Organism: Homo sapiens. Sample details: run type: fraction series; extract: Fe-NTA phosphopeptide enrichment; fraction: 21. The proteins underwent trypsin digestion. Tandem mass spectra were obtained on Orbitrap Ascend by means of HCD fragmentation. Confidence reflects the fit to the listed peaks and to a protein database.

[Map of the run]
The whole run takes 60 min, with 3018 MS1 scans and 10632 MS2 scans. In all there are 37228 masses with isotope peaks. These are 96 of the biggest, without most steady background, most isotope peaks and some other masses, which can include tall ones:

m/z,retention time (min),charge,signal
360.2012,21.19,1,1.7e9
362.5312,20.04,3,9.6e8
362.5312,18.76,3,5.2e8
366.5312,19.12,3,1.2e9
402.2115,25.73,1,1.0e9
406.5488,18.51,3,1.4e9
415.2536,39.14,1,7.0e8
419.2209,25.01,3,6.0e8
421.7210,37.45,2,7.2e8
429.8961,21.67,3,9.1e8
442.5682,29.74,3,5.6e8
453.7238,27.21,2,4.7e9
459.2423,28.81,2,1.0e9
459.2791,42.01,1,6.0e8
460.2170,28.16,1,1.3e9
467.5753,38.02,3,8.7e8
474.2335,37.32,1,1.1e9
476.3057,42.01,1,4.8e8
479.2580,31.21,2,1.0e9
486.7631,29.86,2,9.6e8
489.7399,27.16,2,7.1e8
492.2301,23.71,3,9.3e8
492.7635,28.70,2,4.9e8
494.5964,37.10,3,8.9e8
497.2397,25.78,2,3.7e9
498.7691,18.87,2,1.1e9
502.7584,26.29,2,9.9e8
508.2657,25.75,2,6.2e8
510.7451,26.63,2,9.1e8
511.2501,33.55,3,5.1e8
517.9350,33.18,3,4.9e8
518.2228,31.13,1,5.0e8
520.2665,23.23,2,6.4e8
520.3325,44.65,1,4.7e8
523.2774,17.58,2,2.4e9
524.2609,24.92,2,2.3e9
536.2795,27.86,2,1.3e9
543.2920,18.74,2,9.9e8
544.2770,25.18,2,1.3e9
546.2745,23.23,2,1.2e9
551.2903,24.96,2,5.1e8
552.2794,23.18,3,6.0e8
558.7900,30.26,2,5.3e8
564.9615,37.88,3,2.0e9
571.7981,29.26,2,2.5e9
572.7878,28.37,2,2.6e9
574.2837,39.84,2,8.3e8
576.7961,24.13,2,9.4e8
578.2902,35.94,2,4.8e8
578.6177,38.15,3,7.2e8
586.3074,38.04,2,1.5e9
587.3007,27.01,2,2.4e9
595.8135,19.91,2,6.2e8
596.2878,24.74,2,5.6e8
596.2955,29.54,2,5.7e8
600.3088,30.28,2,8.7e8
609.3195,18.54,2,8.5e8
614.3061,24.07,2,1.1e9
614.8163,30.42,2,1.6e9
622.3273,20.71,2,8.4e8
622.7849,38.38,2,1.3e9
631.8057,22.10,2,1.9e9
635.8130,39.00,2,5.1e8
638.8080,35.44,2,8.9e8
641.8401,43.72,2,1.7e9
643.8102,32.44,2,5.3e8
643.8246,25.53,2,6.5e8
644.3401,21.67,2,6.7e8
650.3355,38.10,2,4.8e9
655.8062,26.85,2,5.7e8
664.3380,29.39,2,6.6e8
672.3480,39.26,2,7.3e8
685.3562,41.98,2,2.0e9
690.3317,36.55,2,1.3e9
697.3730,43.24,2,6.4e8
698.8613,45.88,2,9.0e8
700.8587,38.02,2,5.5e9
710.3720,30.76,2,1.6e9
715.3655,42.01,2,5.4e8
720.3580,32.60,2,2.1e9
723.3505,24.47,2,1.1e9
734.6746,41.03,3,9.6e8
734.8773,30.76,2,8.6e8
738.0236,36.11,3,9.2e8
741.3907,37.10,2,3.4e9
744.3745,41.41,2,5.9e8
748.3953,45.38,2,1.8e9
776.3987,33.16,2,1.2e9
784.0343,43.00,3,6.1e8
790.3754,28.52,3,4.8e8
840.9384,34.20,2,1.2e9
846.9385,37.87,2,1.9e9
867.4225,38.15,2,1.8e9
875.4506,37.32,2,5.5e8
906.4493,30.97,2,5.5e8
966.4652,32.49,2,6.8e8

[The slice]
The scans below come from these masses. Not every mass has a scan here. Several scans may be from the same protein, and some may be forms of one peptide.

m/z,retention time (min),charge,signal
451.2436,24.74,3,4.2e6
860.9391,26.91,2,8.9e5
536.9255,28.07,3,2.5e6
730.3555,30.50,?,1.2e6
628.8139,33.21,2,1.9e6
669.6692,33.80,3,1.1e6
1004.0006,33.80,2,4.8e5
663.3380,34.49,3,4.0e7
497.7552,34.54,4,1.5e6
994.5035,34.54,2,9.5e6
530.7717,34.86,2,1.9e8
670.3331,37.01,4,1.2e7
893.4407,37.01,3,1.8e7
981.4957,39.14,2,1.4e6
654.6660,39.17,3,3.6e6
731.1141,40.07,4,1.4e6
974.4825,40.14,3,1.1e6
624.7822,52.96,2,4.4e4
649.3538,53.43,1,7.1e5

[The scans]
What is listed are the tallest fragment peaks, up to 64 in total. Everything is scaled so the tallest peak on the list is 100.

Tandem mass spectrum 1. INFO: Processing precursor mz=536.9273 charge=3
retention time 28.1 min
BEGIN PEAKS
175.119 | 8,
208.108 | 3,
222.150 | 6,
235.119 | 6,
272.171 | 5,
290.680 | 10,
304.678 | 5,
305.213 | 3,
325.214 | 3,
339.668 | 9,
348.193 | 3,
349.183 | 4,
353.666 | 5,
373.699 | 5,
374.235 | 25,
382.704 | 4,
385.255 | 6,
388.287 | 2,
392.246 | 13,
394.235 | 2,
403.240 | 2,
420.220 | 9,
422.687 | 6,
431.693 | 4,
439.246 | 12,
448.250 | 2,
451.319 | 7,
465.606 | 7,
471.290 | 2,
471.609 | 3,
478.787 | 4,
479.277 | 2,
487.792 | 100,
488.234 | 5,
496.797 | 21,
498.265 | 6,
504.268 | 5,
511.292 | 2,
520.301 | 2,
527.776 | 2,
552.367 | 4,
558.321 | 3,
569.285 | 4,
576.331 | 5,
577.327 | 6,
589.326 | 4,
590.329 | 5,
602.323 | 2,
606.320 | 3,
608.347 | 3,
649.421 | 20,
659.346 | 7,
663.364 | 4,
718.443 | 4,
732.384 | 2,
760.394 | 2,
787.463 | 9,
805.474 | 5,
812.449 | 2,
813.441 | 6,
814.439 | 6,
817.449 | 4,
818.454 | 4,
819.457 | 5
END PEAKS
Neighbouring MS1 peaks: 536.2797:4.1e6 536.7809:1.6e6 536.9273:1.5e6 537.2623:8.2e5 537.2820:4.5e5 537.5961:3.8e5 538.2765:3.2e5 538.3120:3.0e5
Labelled peaks: y3 at 649.421 | y1 at 451.319 | precursor-H3PO4^3 at 504.268 | b3^2 at 353.666 | y5-H3PO4 at 805.474 | b3-H3PO4^2 at 304.678 | y7^2 at 569.285 | y2 at 552.367 | b5-H3PO4^2 at 431.693 | y4-H3PO4 at 718.443 | tag ion at 305.213 | b4-H3PO4^2 at 348.193 | y3^2 at 325.214 | b3-H3PO4 at 608.347 | y7-H3PO4^2 at 520.301 | b2-H3PO4 at 471.290 | y5-H3PO4^2 at 403.240
Best hit: [TMTpro]-S[Phospho]PHSS[Phospho]PTK[TMTpro]
Est. probability: 95%
From: Nck-associated protein 5-like (NCKAP5L, Q9HCH0)

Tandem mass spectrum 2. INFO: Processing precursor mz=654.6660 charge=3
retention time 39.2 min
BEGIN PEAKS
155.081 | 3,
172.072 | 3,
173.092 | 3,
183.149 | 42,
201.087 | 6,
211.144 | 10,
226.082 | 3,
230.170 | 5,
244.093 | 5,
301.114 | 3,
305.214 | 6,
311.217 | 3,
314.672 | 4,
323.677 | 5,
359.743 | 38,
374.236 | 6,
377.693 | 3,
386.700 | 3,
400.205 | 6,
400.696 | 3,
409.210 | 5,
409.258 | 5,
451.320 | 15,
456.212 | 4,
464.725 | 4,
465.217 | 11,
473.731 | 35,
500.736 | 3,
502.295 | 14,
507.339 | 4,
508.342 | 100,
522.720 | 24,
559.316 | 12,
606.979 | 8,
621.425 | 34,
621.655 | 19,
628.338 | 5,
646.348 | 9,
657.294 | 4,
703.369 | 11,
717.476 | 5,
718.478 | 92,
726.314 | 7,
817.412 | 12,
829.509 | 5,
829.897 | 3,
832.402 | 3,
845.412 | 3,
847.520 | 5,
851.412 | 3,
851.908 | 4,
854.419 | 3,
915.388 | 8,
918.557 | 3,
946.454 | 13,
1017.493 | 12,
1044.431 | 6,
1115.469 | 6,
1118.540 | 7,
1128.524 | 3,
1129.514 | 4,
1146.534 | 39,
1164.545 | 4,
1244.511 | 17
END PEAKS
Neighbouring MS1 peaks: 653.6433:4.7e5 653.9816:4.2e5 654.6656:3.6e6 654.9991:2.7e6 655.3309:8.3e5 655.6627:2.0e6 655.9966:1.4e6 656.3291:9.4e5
Labelled peaks: y2 at 508.342 | y4 at 718.478 | int PL-CO at 183.149 | b9-H3PO4 at 1146.534 | y4^2 at 359.743 | y3 at 621.425 | b9 at 1244.511 | y1 at 451.320 | b2-H3PO4 at 502.295 | b7-H3PO4 at 946.454 | b3-H3PO4 at 559.316 | b6-H3PO4 at 817.412 | b8-H3PO4 at 1017.493 | b5-H3PO4 at 703.369 | int PL at 211.144 | b4-H3PO4 at 646.348 | b6 at 915.388 | b4-H2O at 726.314 | b7 at 1044.431 | tag ion at 305.214 | int EA at 201.087 | b8 at 1115.469 | y5-H2O at 829.509 | y5 at 847.520 | int NE at 244.093 | b3 at 657.294 | y6 at 918.557 | int GNE at 301.114 | int GN at 172.072 | int NE-H2O at 226.082 | int EA-CO at 173.092 | y3^2 at 311.217
Best hit: [TMTpro]-S[Phospho]QGSGNEAEPLGK[TMTpro]
Est. probability: 99%
From: SPATS2-like protein (SPATS2L, Q9NUQ6)

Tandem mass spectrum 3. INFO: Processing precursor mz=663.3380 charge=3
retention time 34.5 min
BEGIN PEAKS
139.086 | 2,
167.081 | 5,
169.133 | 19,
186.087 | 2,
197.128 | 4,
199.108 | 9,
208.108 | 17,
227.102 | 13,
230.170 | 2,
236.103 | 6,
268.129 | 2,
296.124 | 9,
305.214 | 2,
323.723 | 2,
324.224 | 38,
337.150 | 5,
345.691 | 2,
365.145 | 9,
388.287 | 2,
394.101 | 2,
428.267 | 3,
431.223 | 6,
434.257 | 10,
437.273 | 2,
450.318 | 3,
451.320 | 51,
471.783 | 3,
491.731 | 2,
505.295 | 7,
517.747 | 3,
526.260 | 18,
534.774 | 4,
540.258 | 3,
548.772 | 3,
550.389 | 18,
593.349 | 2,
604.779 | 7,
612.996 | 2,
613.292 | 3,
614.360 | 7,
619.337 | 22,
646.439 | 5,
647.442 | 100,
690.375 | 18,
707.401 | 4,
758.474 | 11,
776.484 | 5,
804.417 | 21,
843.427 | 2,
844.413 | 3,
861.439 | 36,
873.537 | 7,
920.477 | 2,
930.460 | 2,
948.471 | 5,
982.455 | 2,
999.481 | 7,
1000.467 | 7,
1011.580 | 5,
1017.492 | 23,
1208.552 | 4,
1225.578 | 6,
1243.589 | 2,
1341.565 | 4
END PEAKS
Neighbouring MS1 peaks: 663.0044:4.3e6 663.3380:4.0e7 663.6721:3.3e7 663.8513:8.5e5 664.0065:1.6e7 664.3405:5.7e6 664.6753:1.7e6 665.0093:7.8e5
Labelled peaks: y3 at 647.442 | y1 at 451.320 | y3^2 at 324.224 | b6 at 861.439 | b8-H3PO4 at 1017.492 | b3 at 619.337 | b5 at 804.417 | int PV-CO at 169.133 | y2 at 550.389 | b4 at 690.375 | int PE at 227.102 | y4-H2O at 758.474 | b1 at 434.257 | int PE-CO at 199.108 | b2 at 505.295 | y5 at 873.537 | b7 at 948.471 | y4 at 776.484 | int PV at 197.128 | b10 at 1341.565 | b6-NH3 at 844.413 | y6-H3PO4^2 at 471.783 | y5-H2O^2 at 428.267 | y5^2 at 437.273 | tag ion at 305.214 | b10-H3PO4 at 1243.589 | int S[Phospho]PE at 394.101 | int AN at 186.087 | b7-H2O at 930.460 | b6-H2O at 843.427 | a7 at 920.477
Best hit: [TMTpro]-EANANGSS[Phospho]PEPVK[TMTpro]
Est. probability: 99%
From: MAP7 domain-containing protein 1 (MAP7D1, Q3KQU3)

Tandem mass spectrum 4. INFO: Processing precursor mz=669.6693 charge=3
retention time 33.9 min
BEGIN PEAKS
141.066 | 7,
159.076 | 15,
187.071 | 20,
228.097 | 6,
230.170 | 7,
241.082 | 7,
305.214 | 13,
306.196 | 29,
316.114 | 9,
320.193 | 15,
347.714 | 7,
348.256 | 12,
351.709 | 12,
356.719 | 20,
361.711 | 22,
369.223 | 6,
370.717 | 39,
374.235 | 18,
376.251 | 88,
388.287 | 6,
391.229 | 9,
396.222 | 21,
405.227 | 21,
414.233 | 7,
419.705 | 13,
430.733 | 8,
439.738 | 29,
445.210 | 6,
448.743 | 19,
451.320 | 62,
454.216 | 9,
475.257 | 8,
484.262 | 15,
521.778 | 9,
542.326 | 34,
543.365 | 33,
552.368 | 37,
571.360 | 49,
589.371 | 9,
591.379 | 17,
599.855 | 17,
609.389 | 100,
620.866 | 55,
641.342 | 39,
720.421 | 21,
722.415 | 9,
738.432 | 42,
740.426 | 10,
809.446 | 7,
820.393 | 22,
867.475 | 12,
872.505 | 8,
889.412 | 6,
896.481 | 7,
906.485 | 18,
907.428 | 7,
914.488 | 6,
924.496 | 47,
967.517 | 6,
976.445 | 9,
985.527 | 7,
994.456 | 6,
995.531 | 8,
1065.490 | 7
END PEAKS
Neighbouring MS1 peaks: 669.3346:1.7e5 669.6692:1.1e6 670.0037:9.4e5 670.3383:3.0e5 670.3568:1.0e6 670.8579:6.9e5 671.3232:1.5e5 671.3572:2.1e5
Labelled peaks: y3 at 609.389 | b1 at 376.251 | y1 at 451.320 | y6 at 924.496 | y4 at 738.432 | y2 at 552.368 | b3-H3PO4 at 542.326 | b5-H2O at 820.393 | y4-H2O at 720.421 | int GE at 187.071 | y6-H2O at 906.485 | y3-H2O at 591.379 | int SA at 159.076 | tag ion at 305.214 | y5 at 867.475 | a1 at 348.256 | b5-H3PO4 at 740.426 | int GEE at 316.114 | y7 at 995.531 | b8-H2O at 1065.490 | int SA-H2O at 141.066 | b8-H3PO4 at 985.527 | b6-H2O at 907.428 | b7-H2O at 994.456 | b7-H3PO4 at 914.488
Best hit: [TMTpro]-APS[Phospho]PTSSAGEEGTK[TMTpro]
Est. probability: 99%
From: Microtubule cross-linking factor 2 (MTCL2, O94964)

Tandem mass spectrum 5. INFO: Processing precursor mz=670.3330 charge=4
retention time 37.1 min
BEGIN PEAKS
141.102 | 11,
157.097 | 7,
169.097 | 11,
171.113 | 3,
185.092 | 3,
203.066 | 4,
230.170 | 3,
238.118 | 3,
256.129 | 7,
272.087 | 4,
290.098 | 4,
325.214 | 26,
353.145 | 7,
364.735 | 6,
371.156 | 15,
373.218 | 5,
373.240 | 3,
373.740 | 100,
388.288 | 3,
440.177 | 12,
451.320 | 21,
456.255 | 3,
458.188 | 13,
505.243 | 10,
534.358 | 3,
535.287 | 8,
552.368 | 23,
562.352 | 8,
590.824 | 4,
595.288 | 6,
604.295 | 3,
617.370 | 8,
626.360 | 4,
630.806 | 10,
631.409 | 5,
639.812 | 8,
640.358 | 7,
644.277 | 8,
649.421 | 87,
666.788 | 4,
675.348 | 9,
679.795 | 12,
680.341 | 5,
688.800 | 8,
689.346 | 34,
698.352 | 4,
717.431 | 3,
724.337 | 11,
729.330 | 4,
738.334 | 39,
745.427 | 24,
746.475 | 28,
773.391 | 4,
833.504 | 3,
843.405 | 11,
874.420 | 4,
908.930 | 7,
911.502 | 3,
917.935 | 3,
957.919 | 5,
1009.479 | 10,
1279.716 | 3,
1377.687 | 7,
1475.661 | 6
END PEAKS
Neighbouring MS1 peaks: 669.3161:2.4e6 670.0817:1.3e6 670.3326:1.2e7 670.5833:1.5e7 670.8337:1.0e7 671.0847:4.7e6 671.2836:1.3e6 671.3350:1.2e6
Labelled peaks: y4^2 at 373.740 | y3 at 649.421 | b10^2 at 738.334 | b10-H3PO4^2 at 689.346 | y4 at 746.475 | y3^2 at 325.214 | b4-H3PO4 at 745.427 | y2 at 552.368 | y1 at 451.320 | int PASD at 371.156 | int PASDS at 458.188 | b9-H2O^2 at 679.795 | int PA-CO at 141.102 | b4 at 843.405 | int PA at 169.097 | b6-H3PO4^2 at 505.243 | b6-H3PO4 at 1009.479 | b9-H3PO4^2 at 639.812 | b3-H3PO4 at 617.370 | b8-H2O^2 at 644.277 | b9^2 at 688.800 | int SP-CO at 157.097 | b10-H3PO4 at 1377.687 | int PAS at 256.129 | y4-H2O^2 at 364.735 | b10 at 1475.661 | b4-H3PO4^2 at 373.218 | y3-H2O at 631.409 | b15-H2O^2 at 957.919 | int SDS at 290.098 | b14-H3PO4^2 at 874.420 | b10-H2O^2 at 729.330 | int SD at 203.066 | int SDS-H2O at 272.087 | b12-H3PO4^2 at 773.391 | b15-H3PO4^2 at 917.935 | int SP at 185.092 | int PAS-H2O at 238.118 | int AV at 171.113 | y5 at 833.504 | b8-H3PO4^2 at 604.295 | y2-H2O at 534.358
Best hit: [TMTpro]-RS[Phospho]SQPS[Phospho]PTAVPASDSPPTK[TMTpro]
Est. probability: 50%
Next best: [TMTpro]-RSS[Phospho]QPS[Phospho]PTAVPASDSPPTK[TMTpro] (confidence 45%)
From: MAP7 domain-containing protein 1 (MAP7D1, Q3KQU3)

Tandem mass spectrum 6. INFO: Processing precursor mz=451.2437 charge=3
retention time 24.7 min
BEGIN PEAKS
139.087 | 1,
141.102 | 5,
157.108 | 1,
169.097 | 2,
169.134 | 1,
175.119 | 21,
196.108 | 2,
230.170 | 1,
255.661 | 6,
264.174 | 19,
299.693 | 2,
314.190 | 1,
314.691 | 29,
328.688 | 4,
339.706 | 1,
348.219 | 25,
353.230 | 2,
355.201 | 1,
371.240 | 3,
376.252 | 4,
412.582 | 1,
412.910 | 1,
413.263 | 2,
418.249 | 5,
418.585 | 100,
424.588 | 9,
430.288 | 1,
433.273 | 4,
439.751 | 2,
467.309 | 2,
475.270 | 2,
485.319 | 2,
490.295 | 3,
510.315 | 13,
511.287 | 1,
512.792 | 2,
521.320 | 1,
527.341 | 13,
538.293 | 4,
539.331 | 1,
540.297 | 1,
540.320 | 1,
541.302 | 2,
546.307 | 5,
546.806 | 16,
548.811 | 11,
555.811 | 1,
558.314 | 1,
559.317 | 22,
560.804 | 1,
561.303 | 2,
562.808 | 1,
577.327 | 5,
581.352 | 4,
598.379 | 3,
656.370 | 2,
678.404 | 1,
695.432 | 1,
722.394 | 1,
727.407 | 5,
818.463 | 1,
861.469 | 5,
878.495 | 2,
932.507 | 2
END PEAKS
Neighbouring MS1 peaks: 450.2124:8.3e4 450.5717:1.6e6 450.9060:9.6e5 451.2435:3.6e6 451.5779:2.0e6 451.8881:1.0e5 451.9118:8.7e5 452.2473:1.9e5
Labelled peaks: precursor-H3PO4^3 at 418.585 | y6^2 at 348.219 | b4-H3PO4 at 559.317 | y1 at 175.119 | y4^2 at 264.174 | y4-NH3 at 510.315 | y4 at 527.341 | y4-NH3^2 at 255.661 | b6-H3PO4 at 727.407 | int PA-CO at 141.102 | b1 at 376.252 | y5-NH3 at 581.352 | b2 at 433.273 | y5 at 598.379 | b3 at 490.295 | y9-H3PO4 at 878.495 | y5^2 at 299.693 | int PA at 169.097 | y9-H3PO4^2 at 439.751 | b5-H3PO4 at 656.370 | int PVR at 353.230 | y3-NH3 at 413.263 | y1-H2O at 157.108 | b9-H3PO4^2 at 540.320 | y6 at 695.432 | y6-NH3 at 678.404 | int PAPVR at 521.320 | y2-NH3 at 314.190 | y6-NH3^2 at 339.706 | y3 at 430.288
Best hit: [TMTpro]-AGGS[Phospho]PAPVRR
Est. probability: 99%
From: MAP7 domain-containing protein 1 (MAP7D1, Q3KQU3)

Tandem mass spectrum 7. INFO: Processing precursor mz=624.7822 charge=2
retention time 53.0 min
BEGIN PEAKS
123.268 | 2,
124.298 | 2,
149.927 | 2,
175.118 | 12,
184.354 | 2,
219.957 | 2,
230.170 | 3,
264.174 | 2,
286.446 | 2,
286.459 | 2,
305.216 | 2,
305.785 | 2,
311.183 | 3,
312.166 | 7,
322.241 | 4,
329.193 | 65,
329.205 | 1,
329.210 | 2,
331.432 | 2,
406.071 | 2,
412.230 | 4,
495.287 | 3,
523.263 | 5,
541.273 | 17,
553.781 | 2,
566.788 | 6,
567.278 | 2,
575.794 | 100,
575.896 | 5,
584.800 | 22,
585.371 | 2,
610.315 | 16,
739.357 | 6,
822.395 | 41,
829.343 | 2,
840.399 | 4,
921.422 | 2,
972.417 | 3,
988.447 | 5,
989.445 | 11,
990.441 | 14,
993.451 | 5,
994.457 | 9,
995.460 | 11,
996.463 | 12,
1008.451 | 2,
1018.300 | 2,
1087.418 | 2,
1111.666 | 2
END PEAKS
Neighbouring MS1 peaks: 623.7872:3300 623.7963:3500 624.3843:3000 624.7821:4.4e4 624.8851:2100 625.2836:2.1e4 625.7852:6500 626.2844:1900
Labelled peaks: -
Best hit: not identified

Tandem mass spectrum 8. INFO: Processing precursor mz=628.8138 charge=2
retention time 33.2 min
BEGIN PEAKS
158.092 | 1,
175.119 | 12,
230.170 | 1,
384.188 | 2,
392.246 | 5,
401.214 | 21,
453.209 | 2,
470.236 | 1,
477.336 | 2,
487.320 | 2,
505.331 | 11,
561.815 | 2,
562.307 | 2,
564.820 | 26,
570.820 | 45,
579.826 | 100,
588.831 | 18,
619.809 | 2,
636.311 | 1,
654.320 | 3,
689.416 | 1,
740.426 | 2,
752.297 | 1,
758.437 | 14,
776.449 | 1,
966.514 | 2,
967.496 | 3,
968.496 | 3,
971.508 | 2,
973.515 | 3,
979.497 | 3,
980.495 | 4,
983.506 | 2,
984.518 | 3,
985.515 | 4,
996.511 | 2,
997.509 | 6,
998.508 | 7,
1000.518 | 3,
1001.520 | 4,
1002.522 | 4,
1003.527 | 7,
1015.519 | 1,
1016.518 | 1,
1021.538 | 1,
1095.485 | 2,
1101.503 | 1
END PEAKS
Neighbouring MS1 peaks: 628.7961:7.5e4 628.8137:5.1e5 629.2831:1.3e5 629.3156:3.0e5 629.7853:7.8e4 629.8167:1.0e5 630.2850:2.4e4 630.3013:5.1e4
Labelled peaks: precursor-H3PO4^2 at 579.826 | y3 at 401.214 | b5-H3PO4 at 758.437 | y1 at 175.119 | b2 at 505.331 | b1 at 392.246 | y6-H3PO4 at 654.320 | precursor-H2O^2 at 619.809 | b2-H2O at 487.320 | a2 at 477.336 | y3-NH3 at 384.188 | y6 at 752.297 | y1-NH3 at 158.092 | b4 at 689.416 | y4-H3PO4 at 470.236
Best hit: [TMTpro]-SLPSS[Phospho]PER
Est. probability: 99%
From: Protein phosphatase 1 regulatory subunit 3D (PPP1R3D, O95685)

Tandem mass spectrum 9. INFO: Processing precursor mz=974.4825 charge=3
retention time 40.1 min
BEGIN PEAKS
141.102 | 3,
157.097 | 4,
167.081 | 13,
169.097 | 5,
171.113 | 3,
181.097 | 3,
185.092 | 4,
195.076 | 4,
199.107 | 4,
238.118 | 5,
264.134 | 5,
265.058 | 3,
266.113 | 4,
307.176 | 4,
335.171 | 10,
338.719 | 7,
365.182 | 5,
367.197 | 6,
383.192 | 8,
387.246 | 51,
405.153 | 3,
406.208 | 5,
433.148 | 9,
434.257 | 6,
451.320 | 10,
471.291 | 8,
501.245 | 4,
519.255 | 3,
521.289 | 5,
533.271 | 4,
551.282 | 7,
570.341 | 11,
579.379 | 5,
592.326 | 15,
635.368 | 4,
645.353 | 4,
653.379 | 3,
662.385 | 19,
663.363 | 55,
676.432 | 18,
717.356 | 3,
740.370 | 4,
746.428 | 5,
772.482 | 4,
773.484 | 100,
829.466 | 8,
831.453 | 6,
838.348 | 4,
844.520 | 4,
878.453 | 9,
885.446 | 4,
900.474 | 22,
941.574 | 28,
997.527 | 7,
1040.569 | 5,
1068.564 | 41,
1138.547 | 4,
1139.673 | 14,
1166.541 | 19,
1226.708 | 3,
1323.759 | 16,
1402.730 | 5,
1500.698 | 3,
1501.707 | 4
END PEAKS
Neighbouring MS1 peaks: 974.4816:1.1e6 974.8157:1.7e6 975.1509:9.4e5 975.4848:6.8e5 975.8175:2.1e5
Labelled peaks: y4 at 773.484 | b4 at 663.363 | y4^2 at 387.246 | b9-H3PO4 at 1068.564 | y6 at 941.574 | b7-H3PO4 at 900.474 | y10^2 at 662.385 | b9 at 1166.541 | y3 at 676.432 | y10 at 1323.759 | b3 at 592.326 | y8 at 1139.673 | int PS-H2O at 167.081 | y8^2 at 570.341 | y1 at 451.320 | y14^2 at 878.453 | int PAS[Phospho]P at 433.148 | y14-H3PO4^2 at 829.466 | int PSPT at 383.192 | y6^2 at 471.291 | b8-H3PO4 at 997.527 | y3^2 at 338.719 | int PAPSPT at 551.282 | b6 at 831.453 | b1 at 434.257 | int PTPA at 367.197 | y12^2 at 746.428 | int AP at 169.097 | y2 at 579.379 | b2 at 521.289 | a9 at 1138.547 | int PS at 185.092 | int PT at 199.107 | int PS-CO at 157.097 | y5 at 844.520 | b4-H2O at 645.353 | b13-H3PO4+i at 1501.707 | a4 at 635.368 | b13-H3PO4 at 1500.698 | int PT-H2O at 181.097 | int PT-CO at 171.113 | int S[Phospho]P at 265.058 | int AP-CO at 141.102 | y10-H2O^2 at 653.379 | y9 at 1226.708
Best hit: [TMTpro]-ESAAPAS[Phospho]PAPS[Phospho]PAPSPTPAPPQK[TMTpro]
Est. probability: 99%
From: MAP7 domain-containing protein 1 (MAP7D1, Q3KQU3)

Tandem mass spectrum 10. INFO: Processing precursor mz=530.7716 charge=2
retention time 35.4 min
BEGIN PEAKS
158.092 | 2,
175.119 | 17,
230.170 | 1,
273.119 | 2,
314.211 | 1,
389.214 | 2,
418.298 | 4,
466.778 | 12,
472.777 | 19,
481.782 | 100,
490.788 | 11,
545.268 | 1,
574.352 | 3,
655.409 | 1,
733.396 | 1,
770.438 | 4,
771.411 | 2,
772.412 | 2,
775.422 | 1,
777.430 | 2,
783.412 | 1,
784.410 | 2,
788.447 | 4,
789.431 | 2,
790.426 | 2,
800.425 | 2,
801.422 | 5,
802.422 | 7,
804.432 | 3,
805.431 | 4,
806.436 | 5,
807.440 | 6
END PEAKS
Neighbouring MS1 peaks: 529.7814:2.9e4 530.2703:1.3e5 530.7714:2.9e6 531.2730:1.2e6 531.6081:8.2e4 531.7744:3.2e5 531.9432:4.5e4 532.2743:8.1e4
Labelled peaks: -
Best hit: no confident match

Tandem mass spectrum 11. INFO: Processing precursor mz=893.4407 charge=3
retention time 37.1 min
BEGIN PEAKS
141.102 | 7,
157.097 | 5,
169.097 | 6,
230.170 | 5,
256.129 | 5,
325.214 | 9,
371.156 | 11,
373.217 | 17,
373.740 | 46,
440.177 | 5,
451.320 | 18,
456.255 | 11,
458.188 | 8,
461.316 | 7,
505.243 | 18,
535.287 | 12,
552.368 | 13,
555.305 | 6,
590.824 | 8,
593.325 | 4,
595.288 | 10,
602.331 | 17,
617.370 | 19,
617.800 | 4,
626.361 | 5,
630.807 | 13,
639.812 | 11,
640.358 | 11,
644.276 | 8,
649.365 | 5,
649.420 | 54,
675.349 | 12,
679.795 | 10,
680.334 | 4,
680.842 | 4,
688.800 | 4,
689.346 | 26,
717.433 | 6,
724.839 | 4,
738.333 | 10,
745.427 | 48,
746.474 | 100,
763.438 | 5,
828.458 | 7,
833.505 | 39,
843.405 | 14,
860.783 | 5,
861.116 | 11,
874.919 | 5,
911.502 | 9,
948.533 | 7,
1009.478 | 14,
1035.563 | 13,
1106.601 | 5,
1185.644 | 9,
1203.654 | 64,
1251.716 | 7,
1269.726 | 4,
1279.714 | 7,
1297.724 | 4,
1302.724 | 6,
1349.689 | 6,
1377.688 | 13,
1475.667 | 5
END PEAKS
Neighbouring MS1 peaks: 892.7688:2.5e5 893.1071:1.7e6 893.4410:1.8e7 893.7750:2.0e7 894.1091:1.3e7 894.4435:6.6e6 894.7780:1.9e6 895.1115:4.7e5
Labelled peaks: y4 at 746.474 | y9 at 1203.654 | y3 at 649.420 | b4-H3PO4 at 745.427 | y4^2 at 373.740 | y5 at 833.505 | b10-H3PO4^2 at 689.346 | b3-H3PO4 at 617.370 | y1 at 451.320 | b6-H3PO4^2 at 505.243 | y9^2 at 602.331 | b4-H3PO4^2 at 373.217 | b6-H3PO4 at 1009.478 | b4 at 843.405 | y7 at 1035.563 | b10-H3PO4 at 1377.688 | y2 at 552.368 | int PASD at 371.156 | precursor-H3PO4^3+i at 861.116 | b9-H3PO4^2 at 639.812 | b10^2 at 738.333 | b9-H2O^2 at 679.795 | y3^2 at 325.214 | y9-H2O at 1185.644 | int PASDS at 458.188 | b8-H2O^2 at 644.276 | int PA-CO at 141.102 | y6 at 948.533 | b1 at 461.316 | y10 at 1302.724 | int PA at 169.097 | y8 at 1106.601 | int PAS at 256.129 | precursor-H3PO4^3 at 860.783 | b10 at 1475.667 | y9-H2O^2 at 593.325 | b9^2 at 688.800
Best hit: [TMTpro]-RSS[Phospho]QPS[Phospho]PTAVPASDSPPTK[TMTpro]
Est. probability: 50%
Next best: [TMTpro]-RS[Phospho]SQPS[Phospho]PTAVPASDSPPTK[TMTpro] (confidence 50%)
From: MAP7 domain-containing protein 1 (MAP7D1, Q3KQU3)

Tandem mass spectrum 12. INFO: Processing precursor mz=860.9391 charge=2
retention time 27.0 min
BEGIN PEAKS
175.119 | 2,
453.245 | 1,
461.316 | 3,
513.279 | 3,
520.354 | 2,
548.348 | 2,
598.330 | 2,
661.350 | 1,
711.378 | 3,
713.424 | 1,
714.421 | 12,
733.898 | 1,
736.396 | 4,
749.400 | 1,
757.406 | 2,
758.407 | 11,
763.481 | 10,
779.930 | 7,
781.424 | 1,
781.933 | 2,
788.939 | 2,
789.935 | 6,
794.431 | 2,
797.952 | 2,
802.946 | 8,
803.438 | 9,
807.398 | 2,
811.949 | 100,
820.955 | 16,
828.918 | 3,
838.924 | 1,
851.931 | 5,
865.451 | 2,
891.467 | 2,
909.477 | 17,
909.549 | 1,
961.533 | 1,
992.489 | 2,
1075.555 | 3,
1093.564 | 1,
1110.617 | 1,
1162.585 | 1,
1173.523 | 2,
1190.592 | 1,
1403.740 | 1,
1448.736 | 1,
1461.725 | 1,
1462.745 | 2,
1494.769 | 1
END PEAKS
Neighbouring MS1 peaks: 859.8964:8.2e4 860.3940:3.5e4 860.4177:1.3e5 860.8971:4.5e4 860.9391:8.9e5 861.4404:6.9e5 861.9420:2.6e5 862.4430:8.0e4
Labelled peaks: precursor-H3PO4^2 at 811.949 | y9 at 909.477 | b4-H3PO4 at 714.421 | precursor-H2O^2 at 851.931 | y11-H3PO4 at 1075.555 | b1 at 461.316 | y7 at 711.378 | y5 at 513.279 | y1 at 175.119 | y9-H2O at 891.467 | b2 at 548.348 | a2 at 520.354 | y11 at 1173.523 | b6-H2O at 992.489 | b8-H3PO4 at 1110.617 | y12-H3PO4 at 1162.585 | b8-H2O at 1190.592
Best hit: [TMTpro]-RSPS[Phospho]PTPTPGPSR
Est. probability: 95%
From: Histone H3-like centromeric protein A (CENPA, P49450)

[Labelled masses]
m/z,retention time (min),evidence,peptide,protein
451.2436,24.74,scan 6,[TMTpro]-AGGS[Phospho]PAPVRR,MAP7D1
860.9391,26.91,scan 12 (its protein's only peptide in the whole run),[TMTpro]-RSPS[Phospho]PTPTPGPSR,CENPA (rests on one peptide)
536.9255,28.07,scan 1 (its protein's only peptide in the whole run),[TMTpro]-S[Phospho]PHSS[Phospho]PTK[TMTpro],NCKAP5L (rests on one peptide)
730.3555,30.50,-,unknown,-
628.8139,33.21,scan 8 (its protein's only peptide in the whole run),[TMTpro]-SLPSS[Phospho]PER,PPP1R3D (rests on one peptide)
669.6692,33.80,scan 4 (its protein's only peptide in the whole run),[TMTpro]-APS[Phospho]PTSSAGEEGTK[TMTpro],MTCL2 (rests on one peptide)
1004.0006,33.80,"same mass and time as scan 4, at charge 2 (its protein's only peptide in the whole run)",[TMTpro]-APS[Phospho]PTSSAGEEGTK[TMTpro],MTCL2 (rests on one peptide)
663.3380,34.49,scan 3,[TMTpro]-EANANGSS[Phospho]PEPVK[TMTpro],MAP7D1
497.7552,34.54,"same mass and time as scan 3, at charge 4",[TMTpro]-EANANGSS[Phospho]PEPVK[TMTpro],MAP7D1
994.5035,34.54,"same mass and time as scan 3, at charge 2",[TMTpro]-EANANGSS[Phospho]PEPVK[TMTpro],MAP7D1
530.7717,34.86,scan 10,unknown,-
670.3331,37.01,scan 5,[TMTpro]-RS[Phospho]SQPS[Phospho]PTAVPASDSPPTK[TMTpro] (site uncertain),MAP7D1
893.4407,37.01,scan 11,[TMTpro]-RSS[Phospho]QPS[Phospho]PTAVPASDSPPTK[TMTpro] (site uncertain),MAP7D1
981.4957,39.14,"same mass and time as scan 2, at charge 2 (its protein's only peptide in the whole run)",[TMTpro]-S[Phospho]QGSGNEAEPLGK[TMTpro],SPATS2L (rests on one peptide)
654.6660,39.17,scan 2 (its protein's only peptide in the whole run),[TMTpro]-S[Phospho]QGSGNEAEPLGK[TMTpro],SPATS2L (rests on one peptide)
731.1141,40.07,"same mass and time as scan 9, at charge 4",[TMTpro]-ESAAPAS[Phospho]PAPS[Phospho]PAPSPTPAPPQK[TMTpro],MAP7D1
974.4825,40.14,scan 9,[TMTpro]-ESAAPAS[Phospho]PAPS[Phospho]PAPSPTPAPPQK[TMTpro],MAP7D1
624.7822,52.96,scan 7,unknown,-
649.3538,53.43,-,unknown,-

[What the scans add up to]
- Scans 3, 5, 6, 9 and 11: 4 peptides of MAP7 domain-containing protein 1 (MAP7D1, Q3KQU3). These scans cover residues 111-129, 396-405, 538-560 and 735-747 of its 841 residues.